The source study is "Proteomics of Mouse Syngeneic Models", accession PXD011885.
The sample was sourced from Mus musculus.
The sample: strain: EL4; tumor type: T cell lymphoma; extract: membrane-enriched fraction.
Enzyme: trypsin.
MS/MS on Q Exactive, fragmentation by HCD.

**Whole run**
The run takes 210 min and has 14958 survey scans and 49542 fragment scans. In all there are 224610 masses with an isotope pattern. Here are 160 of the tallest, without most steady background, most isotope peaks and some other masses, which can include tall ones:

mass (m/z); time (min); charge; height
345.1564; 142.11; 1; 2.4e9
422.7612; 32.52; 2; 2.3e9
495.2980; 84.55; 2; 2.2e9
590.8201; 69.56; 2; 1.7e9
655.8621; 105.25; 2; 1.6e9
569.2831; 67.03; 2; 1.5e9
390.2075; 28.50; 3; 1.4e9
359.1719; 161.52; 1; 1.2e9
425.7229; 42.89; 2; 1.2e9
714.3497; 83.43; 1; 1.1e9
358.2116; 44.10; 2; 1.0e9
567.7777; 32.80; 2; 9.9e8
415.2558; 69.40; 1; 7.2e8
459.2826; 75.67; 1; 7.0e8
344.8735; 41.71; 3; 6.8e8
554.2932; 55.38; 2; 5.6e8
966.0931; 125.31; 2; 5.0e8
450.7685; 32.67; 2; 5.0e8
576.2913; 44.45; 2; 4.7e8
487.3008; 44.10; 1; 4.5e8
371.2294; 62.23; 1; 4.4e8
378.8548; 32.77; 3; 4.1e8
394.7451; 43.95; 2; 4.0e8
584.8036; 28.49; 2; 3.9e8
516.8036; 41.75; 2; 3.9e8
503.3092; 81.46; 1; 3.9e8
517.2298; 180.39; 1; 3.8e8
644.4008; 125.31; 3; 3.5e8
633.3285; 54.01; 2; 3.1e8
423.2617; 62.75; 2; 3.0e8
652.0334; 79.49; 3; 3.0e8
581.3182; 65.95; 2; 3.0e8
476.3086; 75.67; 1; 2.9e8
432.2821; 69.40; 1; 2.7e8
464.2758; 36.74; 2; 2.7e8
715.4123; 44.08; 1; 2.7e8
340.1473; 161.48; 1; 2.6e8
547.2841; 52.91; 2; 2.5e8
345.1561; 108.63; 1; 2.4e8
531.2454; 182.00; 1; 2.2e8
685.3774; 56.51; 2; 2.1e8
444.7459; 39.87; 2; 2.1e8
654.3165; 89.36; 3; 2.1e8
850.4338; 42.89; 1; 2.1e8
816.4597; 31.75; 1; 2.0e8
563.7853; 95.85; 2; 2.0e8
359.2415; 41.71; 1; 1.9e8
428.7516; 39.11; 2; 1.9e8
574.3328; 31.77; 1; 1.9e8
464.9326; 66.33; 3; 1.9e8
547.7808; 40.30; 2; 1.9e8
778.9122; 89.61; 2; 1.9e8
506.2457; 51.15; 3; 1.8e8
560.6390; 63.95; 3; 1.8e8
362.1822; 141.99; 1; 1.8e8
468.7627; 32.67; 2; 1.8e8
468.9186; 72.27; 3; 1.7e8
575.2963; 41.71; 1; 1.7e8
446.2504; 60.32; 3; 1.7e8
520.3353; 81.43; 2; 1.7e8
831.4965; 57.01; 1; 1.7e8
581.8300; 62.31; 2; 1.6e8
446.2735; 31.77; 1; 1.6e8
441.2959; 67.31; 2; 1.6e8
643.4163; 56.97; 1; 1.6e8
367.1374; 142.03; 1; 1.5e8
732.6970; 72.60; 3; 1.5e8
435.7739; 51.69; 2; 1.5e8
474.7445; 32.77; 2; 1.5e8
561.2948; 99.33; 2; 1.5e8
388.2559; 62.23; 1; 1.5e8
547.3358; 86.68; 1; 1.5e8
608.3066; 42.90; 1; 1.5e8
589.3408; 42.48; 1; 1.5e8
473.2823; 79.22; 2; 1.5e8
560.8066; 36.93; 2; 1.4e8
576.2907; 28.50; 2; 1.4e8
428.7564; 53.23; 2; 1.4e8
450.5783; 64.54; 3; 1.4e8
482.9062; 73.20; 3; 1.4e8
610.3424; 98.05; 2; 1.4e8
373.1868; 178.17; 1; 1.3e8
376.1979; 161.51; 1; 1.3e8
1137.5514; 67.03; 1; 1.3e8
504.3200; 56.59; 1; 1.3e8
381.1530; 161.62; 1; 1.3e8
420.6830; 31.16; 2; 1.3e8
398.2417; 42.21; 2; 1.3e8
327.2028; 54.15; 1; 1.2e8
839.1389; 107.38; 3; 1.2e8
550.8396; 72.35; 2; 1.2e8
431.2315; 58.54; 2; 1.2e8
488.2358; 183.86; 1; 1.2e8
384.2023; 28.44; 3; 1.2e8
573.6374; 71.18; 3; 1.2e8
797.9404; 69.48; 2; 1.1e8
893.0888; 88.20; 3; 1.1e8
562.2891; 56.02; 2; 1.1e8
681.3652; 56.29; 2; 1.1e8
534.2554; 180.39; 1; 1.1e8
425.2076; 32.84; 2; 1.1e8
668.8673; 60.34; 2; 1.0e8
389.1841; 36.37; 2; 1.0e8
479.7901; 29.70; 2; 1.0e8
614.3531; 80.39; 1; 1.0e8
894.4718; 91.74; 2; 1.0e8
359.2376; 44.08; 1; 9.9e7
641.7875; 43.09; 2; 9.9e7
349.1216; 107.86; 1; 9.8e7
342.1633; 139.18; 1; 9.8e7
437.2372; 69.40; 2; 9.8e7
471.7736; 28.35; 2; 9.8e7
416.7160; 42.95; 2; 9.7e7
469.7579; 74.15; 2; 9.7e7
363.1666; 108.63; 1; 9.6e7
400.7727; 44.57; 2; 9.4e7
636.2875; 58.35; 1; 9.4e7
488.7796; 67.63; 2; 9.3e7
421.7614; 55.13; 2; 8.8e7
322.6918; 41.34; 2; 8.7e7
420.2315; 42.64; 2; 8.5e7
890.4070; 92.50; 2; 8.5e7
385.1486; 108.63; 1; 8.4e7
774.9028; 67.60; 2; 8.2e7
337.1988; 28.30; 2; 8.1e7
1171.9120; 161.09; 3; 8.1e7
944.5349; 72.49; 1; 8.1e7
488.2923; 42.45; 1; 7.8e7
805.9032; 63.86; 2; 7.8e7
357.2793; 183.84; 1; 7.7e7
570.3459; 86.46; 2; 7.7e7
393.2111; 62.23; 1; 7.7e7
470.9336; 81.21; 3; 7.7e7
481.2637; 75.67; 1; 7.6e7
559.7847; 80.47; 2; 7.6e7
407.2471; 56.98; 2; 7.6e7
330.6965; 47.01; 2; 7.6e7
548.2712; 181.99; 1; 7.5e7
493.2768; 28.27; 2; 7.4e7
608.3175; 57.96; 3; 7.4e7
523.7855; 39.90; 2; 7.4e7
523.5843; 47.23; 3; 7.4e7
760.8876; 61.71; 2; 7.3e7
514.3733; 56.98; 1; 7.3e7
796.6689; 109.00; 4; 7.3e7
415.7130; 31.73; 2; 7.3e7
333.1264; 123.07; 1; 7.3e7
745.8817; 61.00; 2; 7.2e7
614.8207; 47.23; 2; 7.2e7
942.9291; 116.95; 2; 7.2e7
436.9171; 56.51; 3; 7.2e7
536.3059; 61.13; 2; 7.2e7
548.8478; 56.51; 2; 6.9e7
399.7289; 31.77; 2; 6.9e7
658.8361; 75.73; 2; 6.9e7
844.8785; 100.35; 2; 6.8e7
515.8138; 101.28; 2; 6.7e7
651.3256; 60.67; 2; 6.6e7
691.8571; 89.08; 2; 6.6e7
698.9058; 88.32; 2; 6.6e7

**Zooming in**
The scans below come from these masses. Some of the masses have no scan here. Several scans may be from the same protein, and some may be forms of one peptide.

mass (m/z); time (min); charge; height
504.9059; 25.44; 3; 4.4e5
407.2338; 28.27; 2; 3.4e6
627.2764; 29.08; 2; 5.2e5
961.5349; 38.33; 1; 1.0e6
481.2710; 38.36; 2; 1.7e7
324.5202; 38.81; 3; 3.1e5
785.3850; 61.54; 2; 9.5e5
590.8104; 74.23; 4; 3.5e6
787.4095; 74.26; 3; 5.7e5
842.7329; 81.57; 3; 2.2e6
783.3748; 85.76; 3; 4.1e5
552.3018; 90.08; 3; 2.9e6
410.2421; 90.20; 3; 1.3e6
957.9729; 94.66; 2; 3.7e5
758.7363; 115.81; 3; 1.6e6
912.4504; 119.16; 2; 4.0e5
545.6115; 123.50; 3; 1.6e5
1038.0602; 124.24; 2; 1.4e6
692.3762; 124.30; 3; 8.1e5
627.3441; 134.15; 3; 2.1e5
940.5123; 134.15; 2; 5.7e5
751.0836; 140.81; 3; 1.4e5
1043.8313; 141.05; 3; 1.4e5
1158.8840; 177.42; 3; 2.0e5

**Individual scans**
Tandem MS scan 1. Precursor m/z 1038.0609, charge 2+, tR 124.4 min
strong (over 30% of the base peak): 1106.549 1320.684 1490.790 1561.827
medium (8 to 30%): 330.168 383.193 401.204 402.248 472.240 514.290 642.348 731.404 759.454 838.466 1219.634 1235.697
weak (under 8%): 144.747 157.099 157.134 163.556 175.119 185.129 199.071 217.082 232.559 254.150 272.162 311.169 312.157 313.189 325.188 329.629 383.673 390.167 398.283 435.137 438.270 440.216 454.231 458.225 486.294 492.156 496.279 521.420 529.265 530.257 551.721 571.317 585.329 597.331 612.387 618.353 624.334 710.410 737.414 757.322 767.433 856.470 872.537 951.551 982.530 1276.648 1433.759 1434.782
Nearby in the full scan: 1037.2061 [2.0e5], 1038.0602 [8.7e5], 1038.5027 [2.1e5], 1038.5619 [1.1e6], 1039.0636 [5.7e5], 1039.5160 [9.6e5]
Assignments: 157.134 a2, 175.119 y1, 185.129 b2, 199.071 internal SE-H2O, 217.082 internal SE, 254.150 b3-H2O, 272.162 b3, 312.157 internal LSE-H2O, 330.168 internal LSE, 383.193 b4-H2O, 401.204 b4, 402.248 y3, 458.225 internal TLDQ, 486.294 a5, 496.279 b5-H2O, 514.290 b5, 585.329 b6, 624.334 b7-H2O, 642.348 b7, 731.404 y6, 737.414 b8-H2O, 838.466 b9-H2O, 856.470 b9, 951.551 b10-H2O, 1106.549 y9, 1219.634 y10, 1320.684 y11, 1433.759 y12, 1490.790 y13, 1561.827 y14
Putative peptide: ALSEIAGITLPYDTLDQVR
Estimated confidence: very strong, 99%
From: NADH-ubiquinone oxidoreductase 75 kDa subunit, mitochondrial (Ndufs1, Q91VD9)

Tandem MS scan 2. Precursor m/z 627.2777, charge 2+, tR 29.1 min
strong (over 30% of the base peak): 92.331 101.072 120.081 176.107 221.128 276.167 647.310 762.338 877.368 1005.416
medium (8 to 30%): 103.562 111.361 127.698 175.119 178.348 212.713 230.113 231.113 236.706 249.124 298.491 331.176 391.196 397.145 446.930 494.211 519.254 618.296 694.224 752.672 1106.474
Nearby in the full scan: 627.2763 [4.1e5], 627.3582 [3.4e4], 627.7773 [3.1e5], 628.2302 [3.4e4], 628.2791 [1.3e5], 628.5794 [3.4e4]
Assignments: 101.072 imm. Q, 120.081 imm. F, 175.119 y1, 221.128 a2, 230.113 internal TQ, 231.113 b2-H2O, 249.124 b2, 276.167 y2, 391.196 y3, 494.211 y8-H2O(2+), 519.254 y4, 647.310 y5, 762.338 y6, 877.368 y7, 1005.416 y8, 1106.474 y9
Putative peptide: FTQDDQQDTR
Estimated confidence: very strong, 99%
From: DNA replication licensing factor MCM3 (Mcm3, P25206)

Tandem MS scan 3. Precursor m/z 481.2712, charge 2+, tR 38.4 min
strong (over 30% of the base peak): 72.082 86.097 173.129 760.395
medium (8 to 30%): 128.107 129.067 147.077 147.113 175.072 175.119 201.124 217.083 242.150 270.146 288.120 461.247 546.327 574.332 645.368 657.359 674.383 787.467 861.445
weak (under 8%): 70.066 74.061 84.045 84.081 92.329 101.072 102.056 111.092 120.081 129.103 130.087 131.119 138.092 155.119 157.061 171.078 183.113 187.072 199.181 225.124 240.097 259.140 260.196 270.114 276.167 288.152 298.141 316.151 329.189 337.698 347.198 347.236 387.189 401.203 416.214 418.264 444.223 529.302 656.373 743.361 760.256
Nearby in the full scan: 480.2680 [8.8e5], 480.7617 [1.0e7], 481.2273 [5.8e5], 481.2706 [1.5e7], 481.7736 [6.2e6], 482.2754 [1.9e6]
Assignments: 84.045 imm. Q-NH3, 84.081 imm. K-NH3, 86.097 imm. L/I, 101.072 imm. Q, 129.103 y1-H2O, 130.087 y1-NH3, 147.077 a2, 147.113 y1, 157.061 b2-H2O, 175.072 b2, 201.124 y4-NH3(2+), 260.196 y2, 270.146 b3-H2O, 288.152 b3, 337.698 y6(2+), 347.236 y3, 416.214 b4, 418.264 y4, 529.302 y5-NH3, 546.327 y5, 656.373 y6-H2O, 657.359 y6-NH3, 674.383 y6, 787.467 y7
Putative peptide: SSLQQASLK
Estimated confidence: very strong, 99%
From: Stress-70 protein, mitochondrial (Hspa9, P38647)

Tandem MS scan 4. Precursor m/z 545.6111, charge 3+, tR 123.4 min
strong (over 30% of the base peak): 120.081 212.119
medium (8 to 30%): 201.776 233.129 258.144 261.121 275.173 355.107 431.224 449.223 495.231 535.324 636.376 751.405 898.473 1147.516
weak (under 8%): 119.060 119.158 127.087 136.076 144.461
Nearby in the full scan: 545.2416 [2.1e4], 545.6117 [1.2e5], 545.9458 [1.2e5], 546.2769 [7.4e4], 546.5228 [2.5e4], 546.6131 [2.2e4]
Assignments: 120.081 imm. F, 136.076 imm. Y, 233.129 a2, 258.144 y2-NH3, 261.121 b2, 275.173 y2, 495.231 b4, 535.324 y4, 636.376 y5, 751.405 y6, 898.473 y7
Putative peptide: PYSFIEFDTFIQK
Estimated confidence: very strong, 99%
From: Vesicle-trafficking protein SEC22b (Sec22b, O08547)

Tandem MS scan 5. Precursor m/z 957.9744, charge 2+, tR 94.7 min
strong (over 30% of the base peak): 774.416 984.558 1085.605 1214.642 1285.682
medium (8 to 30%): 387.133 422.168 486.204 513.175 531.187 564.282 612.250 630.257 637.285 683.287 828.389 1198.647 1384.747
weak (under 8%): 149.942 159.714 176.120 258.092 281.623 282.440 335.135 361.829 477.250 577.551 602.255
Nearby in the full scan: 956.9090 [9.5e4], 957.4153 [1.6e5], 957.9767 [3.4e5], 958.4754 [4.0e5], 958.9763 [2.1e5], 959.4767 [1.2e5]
Assignments: 258.092 internal PC[+57.0215], 387.133 internal PC[+57.0215]E, 477.250 y5, 486.204 internal PC[+57.0215]EV, 513.175 b5-H2O, 531.187 b5, 564.282 y6, 612.250 b6-H2O, 630.257 b6, 683.287 b7-H2O, 774.416 y8, 984.558 y10, 1085.605 y11, 1214.642 y12, 1285.682 y13, 1384.747 y14
Putative peptide: SGPC[+57.0215]EVAETPLPLSMAGAK
Estimated confidence: strong, 90%
From: Remodeling and spacing factor 1 (Rsf1, E9PWW9)

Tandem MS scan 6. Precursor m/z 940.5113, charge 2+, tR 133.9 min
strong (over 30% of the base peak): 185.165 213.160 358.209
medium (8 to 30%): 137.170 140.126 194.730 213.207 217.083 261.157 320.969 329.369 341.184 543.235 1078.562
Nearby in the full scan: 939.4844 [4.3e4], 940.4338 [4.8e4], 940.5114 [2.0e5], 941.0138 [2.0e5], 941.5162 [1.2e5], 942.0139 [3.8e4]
Assignments: 185.165 a2, 213.160 b2, 217.083 internal DT, 261.157 y2, 341.184 y3-NH3, 358.209 y3, 1078.562 y9
Putative peptide: IVLFDTLLEEYSVPNK
Estimated confidence: strong, 90%
From: CAAX prenyl protease 1 homolog (Zmpste24, Q80W54)

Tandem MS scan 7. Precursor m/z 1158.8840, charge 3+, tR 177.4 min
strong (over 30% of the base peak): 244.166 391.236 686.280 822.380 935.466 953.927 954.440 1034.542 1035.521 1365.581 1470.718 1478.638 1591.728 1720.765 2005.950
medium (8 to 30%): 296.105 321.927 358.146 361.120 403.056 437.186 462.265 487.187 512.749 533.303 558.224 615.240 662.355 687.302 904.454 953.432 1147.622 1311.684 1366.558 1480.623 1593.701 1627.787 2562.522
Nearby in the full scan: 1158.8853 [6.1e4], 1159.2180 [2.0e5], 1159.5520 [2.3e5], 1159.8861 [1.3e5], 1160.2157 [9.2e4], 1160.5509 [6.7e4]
Assignments: 244.166 y2, 358.146 b3, 361.120 internal C[+57.0215]EA, 391.236 y3, 437.186 internal C[+57.0215]YL, 462.265 y4, 487.187 b4, 533.303 y5, 558.224 b5, 615.240 b6, 662.355 y6, 686.280 b7, 822.380 y7, 935.466 y8, 953.432 b17(2+), 1034.542 y9, 1147.622 y10, 1365.581 b12, 1470.718 y12, 1478.638 b13, 1591.728 b14, 1720.765 b15
Putative peptide: C[+39.9949]TLEAGAMTFHYIIEQGVC[+57.0215]YLVLC[+57.0215]EAAFPK
Estimated confidence: moderate, 70%
From: Vesicle-trafficking protein SEC22b (Sec22b, O08547), if the peptide is right

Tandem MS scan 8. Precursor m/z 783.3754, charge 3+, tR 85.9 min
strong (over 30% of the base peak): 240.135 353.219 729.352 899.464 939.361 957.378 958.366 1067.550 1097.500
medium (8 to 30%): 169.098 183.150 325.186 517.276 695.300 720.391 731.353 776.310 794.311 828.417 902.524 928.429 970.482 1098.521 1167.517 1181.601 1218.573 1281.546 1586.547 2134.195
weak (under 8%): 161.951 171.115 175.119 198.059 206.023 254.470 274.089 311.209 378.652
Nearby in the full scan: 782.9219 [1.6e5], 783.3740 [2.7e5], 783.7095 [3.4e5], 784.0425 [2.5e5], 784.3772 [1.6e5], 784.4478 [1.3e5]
Assignments: 169.098 internal PA, 171.115 internal AV, 175.119 y1, 240.135 internal PAA, 325.186 internal PLN, 517.276 y4, 729.352 y6, 776.310 b6-H2O, 794.311 b6, 828.417 y7, 899.464 y8, 939.361 b7-H2O, 957.378 b7, 970.482 y9, 1067.550 y10, 1097.500 y19-NH3(2+), 1167.517 b9, 1181.601 y11, 1281.546 b10
Putative peptide: HNYYESYPLNPAAVPDNVER
Estimated confidence: very strong, 99%
From: Bifunctional arginine demethylase and lysyl-hydroxylase JMJD6 (Jmjd6, Q9ERI5)

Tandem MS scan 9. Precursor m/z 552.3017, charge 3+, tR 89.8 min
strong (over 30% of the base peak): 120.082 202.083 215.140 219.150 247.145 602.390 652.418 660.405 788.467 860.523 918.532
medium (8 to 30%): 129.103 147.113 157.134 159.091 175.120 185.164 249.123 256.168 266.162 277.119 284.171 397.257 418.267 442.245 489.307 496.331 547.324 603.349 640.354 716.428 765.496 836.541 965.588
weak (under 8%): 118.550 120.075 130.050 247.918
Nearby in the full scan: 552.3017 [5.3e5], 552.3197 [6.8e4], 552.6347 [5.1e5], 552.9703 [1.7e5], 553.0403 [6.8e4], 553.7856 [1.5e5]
Assignments: 120.082 imm. F, 129.103 y1-H2O, 147.113 y1, 219.150 a2, 247.145 b2, 249.123 internal FE-CO, 256.168 internal GVV, 266.162 y2-H2O, 277.119 internal FE, 284.171 y2, 397.257 y3, 496.331 y4, 640.354 y12(2+), 652.418 y6, 765.496 y7, 836.541 y8, 965.588 y9
Putative peptide: VFEANEEALGVVLHK
Estimated confidence: very strong, 99%
From: Mitochondrial import inner membrane translocase subunit TIM44 (Timm44, O35857)

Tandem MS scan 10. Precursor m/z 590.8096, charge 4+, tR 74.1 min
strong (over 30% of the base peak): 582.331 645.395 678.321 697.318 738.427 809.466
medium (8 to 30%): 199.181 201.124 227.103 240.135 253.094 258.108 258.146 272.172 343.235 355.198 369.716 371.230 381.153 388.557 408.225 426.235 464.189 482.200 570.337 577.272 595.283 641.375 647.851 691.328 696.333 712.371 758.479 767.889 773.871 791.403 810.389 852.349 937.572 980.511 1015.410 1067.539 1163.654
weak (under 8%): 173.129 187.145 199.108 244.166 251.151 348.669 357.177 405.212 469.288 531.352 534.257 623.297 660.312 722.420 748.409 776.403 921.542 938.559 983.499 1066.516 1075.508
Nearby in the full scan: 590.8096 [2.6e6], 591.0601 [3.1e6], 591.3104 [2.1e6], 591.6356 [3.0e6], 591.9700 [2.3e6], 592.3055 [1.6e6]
Assignments: 199.108 internal PE-CO, 227.103 internal PE, 240.135 internal APA, 253.094 b2, 258.108 internal QE, 258.146 internal EK, 272.172 y2, 348.669 b6(2+), 355.198 internal PEK, 369.716 y7(2+), 381.153 b3, 388.557 y11(3+), 405.212 b7(2+), 426.235 internal PEKA, 464.189 b4-H2O, 469.288 y9(2+), 482.200 b4, 570.337 y5, 577.272 b5-H2O, 582.331 y11(2+), 595.283 b5, 641.375 y6, 647.851 y12(2+), 678.321 b6-H2O, 696.333 b6, 712.371 y13(2+), 738.427 y7, 767.889 y14-NH3(2+), 776.403 y14(2+), 791.403 b7-H2O, 809.466 y8, 1066.516 b9, 1163.654 y11
Putative peptide: DHQTITIQEMPEKAPAGQLPR
Estimated confidence: very strong, 99%
From: DNA replication licensing factor MCM3 (Mcm3, P25206)

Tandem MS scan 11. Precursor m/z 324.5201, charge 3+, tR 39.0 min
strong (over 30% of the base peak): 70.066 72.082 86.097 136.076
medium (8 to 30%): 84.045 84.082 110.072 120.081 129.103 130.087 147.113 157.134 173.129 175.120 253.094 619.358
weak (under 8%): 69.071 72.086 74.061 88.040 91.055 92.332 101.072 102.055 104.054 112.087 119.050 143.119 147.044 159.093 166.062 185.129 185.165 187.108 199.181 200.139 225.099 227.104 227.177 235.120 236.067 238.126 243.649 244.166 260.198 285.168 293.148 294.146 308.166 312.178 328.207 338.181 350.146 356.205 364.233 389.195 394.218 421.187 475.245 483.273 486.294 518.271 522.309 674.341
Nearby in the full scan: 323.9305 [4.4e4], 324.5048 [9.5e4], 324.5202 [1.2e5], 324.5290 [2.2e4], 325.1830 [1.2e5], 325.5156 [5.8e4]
Assignments: 84.045 imm. Q-NH3, 86.097 imm. L/I, 101.072 imm. Q, 110.072 imm. H, 112.087 imm. R-NH3, 136.076 imm. Y, 157.134 a2, 175.120 y1, 185.129 b2, 199.181 internal LL-CO, 227.177 internal LL, 238.126 y3(2+), 338.181 y2, 394.218 y6(2+), 475.245 y3, 674.341 y5
Putative peptide: ALLAQHYR
Estimated confidence: strong, 95%
From: UDP-N-acetylhexosamine pyrophosphorylase-like protein 1 (Uap1l1, Q3TW96)

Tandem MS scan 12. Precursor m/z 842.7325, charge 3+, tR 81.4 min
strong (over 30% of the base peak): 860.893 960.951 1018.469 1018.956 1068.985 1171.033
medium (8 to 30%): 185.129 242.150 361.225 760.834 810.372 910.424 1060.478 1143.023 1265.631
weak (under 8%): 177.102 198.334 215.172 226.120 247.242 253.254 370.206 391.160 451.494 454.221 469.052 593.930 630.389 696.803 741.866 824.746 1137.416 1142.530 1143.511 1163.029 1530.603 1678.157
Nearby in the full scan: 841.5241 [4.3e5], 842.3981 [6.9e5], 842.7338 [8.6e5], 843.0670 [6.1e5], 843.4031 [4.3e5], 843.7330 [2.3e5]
Assignments: 185.129 b2, 226.120 internal PQ, 242.150 b3, 696.803 y10(2+), 760.834 y11(2+), 810.372 y12(2+), 860.893 y13(2+), 910.424 y14(2+), 960.951 y15(2+), 1018.469 y16(2+), 1060.478 y17-NH3(2+), 1068.985 y17(2+), 1137.416 y8, 1142.530 y18(2+), 1143.023 y18(2+) 13C, 1171.033 y19(2+)
Putative peptide: ALGFTDTVTVQVRPQC[+57.0215]EC[+57.0215]QC[+57.0215]R as its M+1 isotope
Estimated confidence: strong, 90%

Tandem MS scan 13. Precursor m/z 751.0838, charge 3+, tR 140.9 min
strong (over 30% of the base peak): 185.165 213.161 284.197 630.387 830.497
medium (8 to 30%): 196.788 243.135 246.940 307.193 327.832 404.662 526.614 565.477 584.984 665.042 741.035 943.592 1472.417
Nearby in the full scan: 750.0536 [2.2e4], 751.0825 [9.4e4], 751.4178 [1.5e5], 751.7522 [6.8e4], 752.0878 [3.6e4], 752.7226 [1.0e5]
Assignments: 185.165 a2, 213.161 b2, 243.135 internal LE, 284.197 b3, 630.387 y5, 830.497 y7, 943.592 y8
Putative peptide: VIAVYDLGGGTFDISILEIQK
Estimated confidence: strong, 90%
From: Stress-70 protein, mitochondrial (Hspa9, P38647)

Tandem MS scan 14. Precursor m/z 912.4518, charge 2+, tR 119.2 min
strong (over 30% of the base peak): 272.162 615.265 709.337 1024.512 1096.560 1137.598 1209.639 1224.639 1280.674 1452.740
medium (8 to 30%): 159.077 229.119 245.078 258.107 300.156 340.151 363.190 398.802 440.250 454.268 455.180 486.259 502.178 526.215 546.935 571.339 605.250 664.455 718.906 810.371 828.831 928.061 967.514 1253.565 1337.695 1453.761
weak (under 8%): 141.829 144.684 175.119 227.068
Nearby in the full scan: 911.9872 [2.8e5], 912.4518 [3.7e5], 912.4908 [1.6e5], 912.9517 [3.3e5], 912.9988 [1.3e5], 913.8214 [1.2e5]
Assignments: 227.068 b2-H2O, 245.078 b2, 300.156 internal IDA, 340.151 b3-H2O, 363.190 y3, 455.180 b4-H2O, 526.215 b5-H2O, 615.265 b6, 967.514 y8, 1096.560 y9, 1209.639 y10, 1280.674 y11
Putative peptide: EDIDAAIETYNLLSEK
Estimated confidence: strong, 90%
From: Ribonucleoside-diphosphate reductase large subunit (Rrm1, P07742)
Likely also present: TGIVDISILTTGMSATSR (2+), giving 159.077 b2, 175.119 y1, 272.162 b3, 486.259 b5, 709.337 y7, 1024.512 y10, 1137.598 y11, 1452.740 y14

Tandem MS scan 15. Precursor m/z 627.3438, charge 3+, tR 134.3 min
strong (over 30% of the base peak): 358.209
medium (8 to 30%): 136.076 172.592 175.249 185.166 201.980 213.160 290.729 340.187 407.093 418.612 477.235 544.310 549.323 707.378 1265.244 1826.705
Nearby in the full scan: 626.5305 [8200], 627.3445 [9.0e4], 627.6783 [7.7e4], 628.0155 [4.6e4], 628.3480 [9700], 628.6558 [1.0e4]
Assignments: 136.076 imm. Y, 185.166 a2, 213.160 b2, 358.209 y3, 477.235 internal LFDT, 544.310 y5, 707.378 y6
Putative peptide: IVLFDTLLEEYSVPNK
Estimated confidence: strong, 90%
From: CAAX prenyl protease 1 homolog (Zmpste24, Q80W54)

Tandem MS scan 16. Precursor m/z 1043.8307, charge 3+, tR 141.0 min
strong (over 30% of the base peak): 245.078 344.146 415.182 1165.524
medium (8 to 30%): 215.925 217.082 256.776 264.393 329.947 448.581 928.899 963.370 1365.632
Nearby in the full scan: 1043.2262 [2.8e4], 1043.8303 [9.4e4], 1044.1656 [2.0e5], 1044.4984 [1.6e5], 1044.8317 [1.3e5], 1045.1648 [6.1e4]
Assignments: 217.082 a2, 245.078 b2, 344.146 b3, 415.182 b4, 1165.524 y9, 1365.632 y11
Putative peptide: DEVAVC[+57.0215]NLASLALNMYVTPEHTYDFEK
Estimated confidence: weak, 60%
From: Ribonucleoside-diphosphate reductase large subunit (Rrm1, P07742), if the peptide is right

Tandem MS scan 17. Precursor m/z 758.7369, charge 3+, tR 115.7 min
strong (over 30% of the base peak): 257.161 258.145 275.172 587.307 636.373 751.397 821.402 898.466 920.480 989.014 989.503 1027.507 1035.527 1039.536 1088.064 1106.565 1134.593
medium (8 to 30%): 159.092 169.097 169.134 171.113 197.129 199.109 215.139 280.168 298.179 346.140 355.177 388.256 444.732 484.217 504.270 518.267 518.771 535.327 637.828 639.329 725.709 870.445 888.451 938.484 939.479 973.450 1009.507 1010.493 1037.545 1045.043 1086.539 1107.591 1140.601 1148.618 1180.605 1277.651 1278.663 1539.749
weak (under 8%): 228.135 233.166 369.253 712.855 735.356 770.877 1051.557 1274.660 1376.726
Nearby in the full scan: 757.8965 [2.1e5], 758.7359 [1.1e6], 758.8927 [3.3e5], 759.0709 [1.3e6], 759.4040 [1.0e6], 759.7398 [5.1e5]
Against scan 4, the neutral mass is about 639.38 Da heavier. The peaks in common include scan 4's y2, y4, y5, y6 and y7. Moved by the same mass: scan 4's b4 to 1134.593 (b10 here).
Assignments: 169.134 a2, 171.113 internal PT-CO, 197.129 b2, 199.109 internal PT, 257.161 y2-H2O, 258.145 y2-NH3, 275.172 y2, 280.168 b3-H2O, 298.179 b3, 388.256 y3, 535.327 y4, 636.373 y5, 725.709 y18(3+), 751.397 y6, 870.445 b15(2+), 898.466 y7, 939.479 y15(2+), 989.014 y16(2+), 1009.507 y8-H2O, 1010.493 y8-NH3, 1027.507 y8, 1039.536 y17(2+), 1088.064 y18(2+), 1134.593 b10, 1140.601 y9, 1376.726 b12
Putative peptide: VPTVSRPYSFIEFDTFIQK
Estimated confidence: very strong, 99%
From: Vesicle-trafficking protein SEC22b (Sec22b, O08547)

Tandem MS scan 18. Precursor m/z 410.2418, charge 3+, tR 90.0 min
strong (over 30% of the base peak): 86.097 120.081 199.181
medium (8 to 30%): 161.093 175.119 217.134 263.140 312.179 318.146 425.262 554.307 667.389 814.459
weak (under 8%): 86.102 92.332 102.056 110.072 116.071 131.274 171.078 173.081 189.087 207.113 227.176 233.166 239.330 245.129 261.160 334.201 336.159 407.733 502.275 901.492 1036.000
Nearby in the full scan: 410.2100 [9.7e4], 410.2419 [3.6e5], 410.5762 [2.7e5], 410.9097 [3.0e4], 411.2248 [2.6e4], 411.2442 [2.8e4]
Assignments: 86.097 imm. L/I, 102.056 imm. E, 110.072 imm. H, 120.081 imm. F, 161.093 internal TS-CO, 171.078 internal TS-H2O, 175.119 y1, 189.087 internal TS, 199.181 a2, 227.176 b2, 233.166 internal FL-CO, 261.160 internal FL, 312.179 y2, 334.201 y5(2+), 407.733 y6(2+), 425.262 y3, 554.307 y4, 667.389 y5, 814.459 y6, 901.492 y7
Putative peptide: LITSFLELHR
Estimated confidence: very strong, 99%
From: Cytochrome b-245 chaperone 1 (Cybc1, Q3TYS2)

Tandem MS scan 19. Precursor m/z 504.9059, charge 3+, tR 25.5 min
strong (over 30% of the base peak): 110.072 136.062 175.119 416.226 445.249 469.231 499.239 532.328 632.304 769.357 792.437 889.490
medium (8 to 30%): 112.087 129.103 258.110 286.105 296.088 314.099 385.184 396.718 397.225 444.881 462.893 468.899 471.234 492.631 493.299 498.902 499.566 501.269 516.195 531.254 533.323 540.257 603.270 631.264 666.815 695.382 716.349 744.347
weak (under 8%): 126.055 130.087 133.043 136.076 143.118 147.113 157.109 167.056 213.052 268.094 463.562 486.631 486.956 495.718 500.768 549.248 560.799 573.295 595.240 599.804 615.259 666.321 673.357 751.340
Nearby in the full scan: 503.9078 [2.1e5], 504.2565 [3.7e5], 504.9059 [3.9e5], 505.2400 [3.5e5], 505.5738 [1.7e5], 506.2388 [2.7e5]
Assignments: 110.072 imm. H, 112.087 imm. R-NH3, 133.043 imm. C(cam), 157.109 y1-H2O, 175.119 y1, 385.184 y7(2+), 416.226 y4, 471.234 b4, 498.902 p-H2O(3+), 531.254 y5, 549.248 b9(2+), 603.270 a5, 631.264 b5, 632.304 y6, 716.349 a6, 744.347 b6, 769.357 y7
Putative peptide: RGEQC[+57.0215]IHTDSGPR
Estimated confidence: very strong, 99%
From: Neurogenic locus notch homolog protein 2 (Notch2, O35516)

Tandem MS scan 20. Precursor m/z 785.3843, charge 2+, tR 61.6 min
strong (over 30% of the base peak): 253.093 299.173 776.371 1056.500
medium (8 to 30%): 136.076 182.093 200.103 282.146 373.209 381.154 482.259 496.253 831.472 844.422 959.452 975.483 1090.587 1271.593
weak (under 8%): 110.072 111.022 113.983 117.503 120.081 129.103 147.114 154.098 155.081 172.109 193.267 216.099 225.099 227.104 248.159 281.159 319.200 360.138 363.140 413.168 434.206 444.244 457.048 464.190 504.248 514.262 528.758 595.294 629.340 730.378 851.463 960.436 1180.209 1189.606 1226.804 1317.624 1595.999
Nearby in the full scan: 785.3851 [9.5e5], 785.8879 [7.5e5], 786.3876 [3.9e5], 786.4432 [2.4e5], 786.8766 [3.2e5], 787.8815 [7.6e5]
Compared with scan 10, this peptide measures about 790.46 Da lighter. The peaks in common include that scan's b2, b3 and b5. Moved by the same mass: scan 10's y11 to 373.209 (y3 here).
Assignments: 110.072 imm. H, 129.103 y1-H2O, 147.114 y1, 225.099 a2, 253.093 b2, 363.140 b3-H2O, 373.209 y3, 381.154 b3, 444.244 internal QTIT, 464.190 b4-H2O, 504.248 y4, 595.294 b5, 776.371 p-H2O(2+), 975.483 y8, 1189.606 y10
Putative peptide: DHQTITIQEMPEK
Estimated confidence: very strong, 99%
From: DNA replication licensing factor MCM3 (Mcm3, P25206)

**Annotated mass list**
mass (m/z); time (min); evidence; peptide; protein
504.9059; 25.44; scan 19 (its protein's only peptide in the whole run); RGEQC[+57.0215]IHTDSGPR; Notch2 (rests on one peptide)
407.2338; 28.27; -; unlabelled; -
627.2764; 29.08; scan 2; FTQDDQQDTR; Mcm3
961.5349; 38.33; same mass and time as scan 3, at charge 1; SSLQQASLK; Hspa9
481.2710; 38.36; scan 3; SSLQQASLK; Hspa9
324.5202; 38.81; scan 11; ALLAQHYR; Uap1l1
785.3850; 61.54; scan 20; DHQTITIQEMPEK; Mcm3
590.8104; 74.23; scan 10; DHQTITIQEMPEKAPAGQLPR; Mcm3
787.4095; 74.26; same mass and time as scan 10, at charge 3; DHQTITIQEMPEKAPAGQLPR; Mcm3
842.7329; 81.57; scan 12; ALGFTDTVTVQVRPQC[+57.0215]EC[+57.0215]QC[+57.0215]R as its M+1 isotope; -
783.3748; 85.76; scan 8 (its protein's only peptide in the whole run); HNYYESYPLNPAAVPDNVER; Jmjd6 (rests on one peptide)
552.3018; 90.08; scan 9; VFEANEEALGVVLHK; Timm44
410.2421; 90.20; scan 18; LITSFLELHR; Cybc1
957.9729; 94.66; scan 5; SGPC[+57.0215]EVAETPLPLSMAGAK; Rsf1
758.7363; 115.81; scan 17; VPTVSRPYSFIEFDTFIQK; Sec22b
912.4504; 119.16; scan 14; EDIDAAIETYNLLSEK; Rrm1
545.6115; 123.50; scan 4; PYSFIEFDTFIQK; Sec22b
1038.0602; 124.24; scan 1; ALSEIAGITLPYDTLDQVR; Ndufs1
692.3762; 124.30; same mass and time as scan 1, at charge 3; ALSEIAGITLPYDTLDQVR; Ndufs1
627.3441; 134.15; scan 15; IVLFDTLLEEYSVPNK; Zmpste24
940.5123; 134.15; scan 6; IVLFDTLLEEYSVPNK; Zmpste24
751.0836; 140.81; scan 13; VIAVYDLGGGTFDISILEIQK; Hspa9
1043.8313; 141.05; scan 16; DEVAVC[+57.0215]NLASLALNMYVTPEHTYDFEK (uncertain); Rrm1, if the peptide is right
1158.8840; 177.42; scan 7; C[+39.9949]TLEAGAMTFHYIIEQGVC[+57.0215]YLVLC[+57.0215]EAAFPK (uncertain); Sec22b, if the peptide is right

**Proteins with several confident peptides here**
- Scans 2, 10 and 20: 3 peptides of DNA replication licensing factor MCM3 (Mcm3, P25206). These scans cover residues 195-215 and 534-543 of its 812 residues.
- Scans 3 and 13: 2 peptides of Stress-70 protein, mitochondrial (Hspa9, P38647). These scans cover residues 239-259 and 638-646 of its 679 residues.
- Scans 4 and 17: 2 peptides of Vesicle-trafficking protein SEC22b (Sec22b, O08547). These scans cover residues 103-121 of its 215 residues. Scan 7 may belong here too.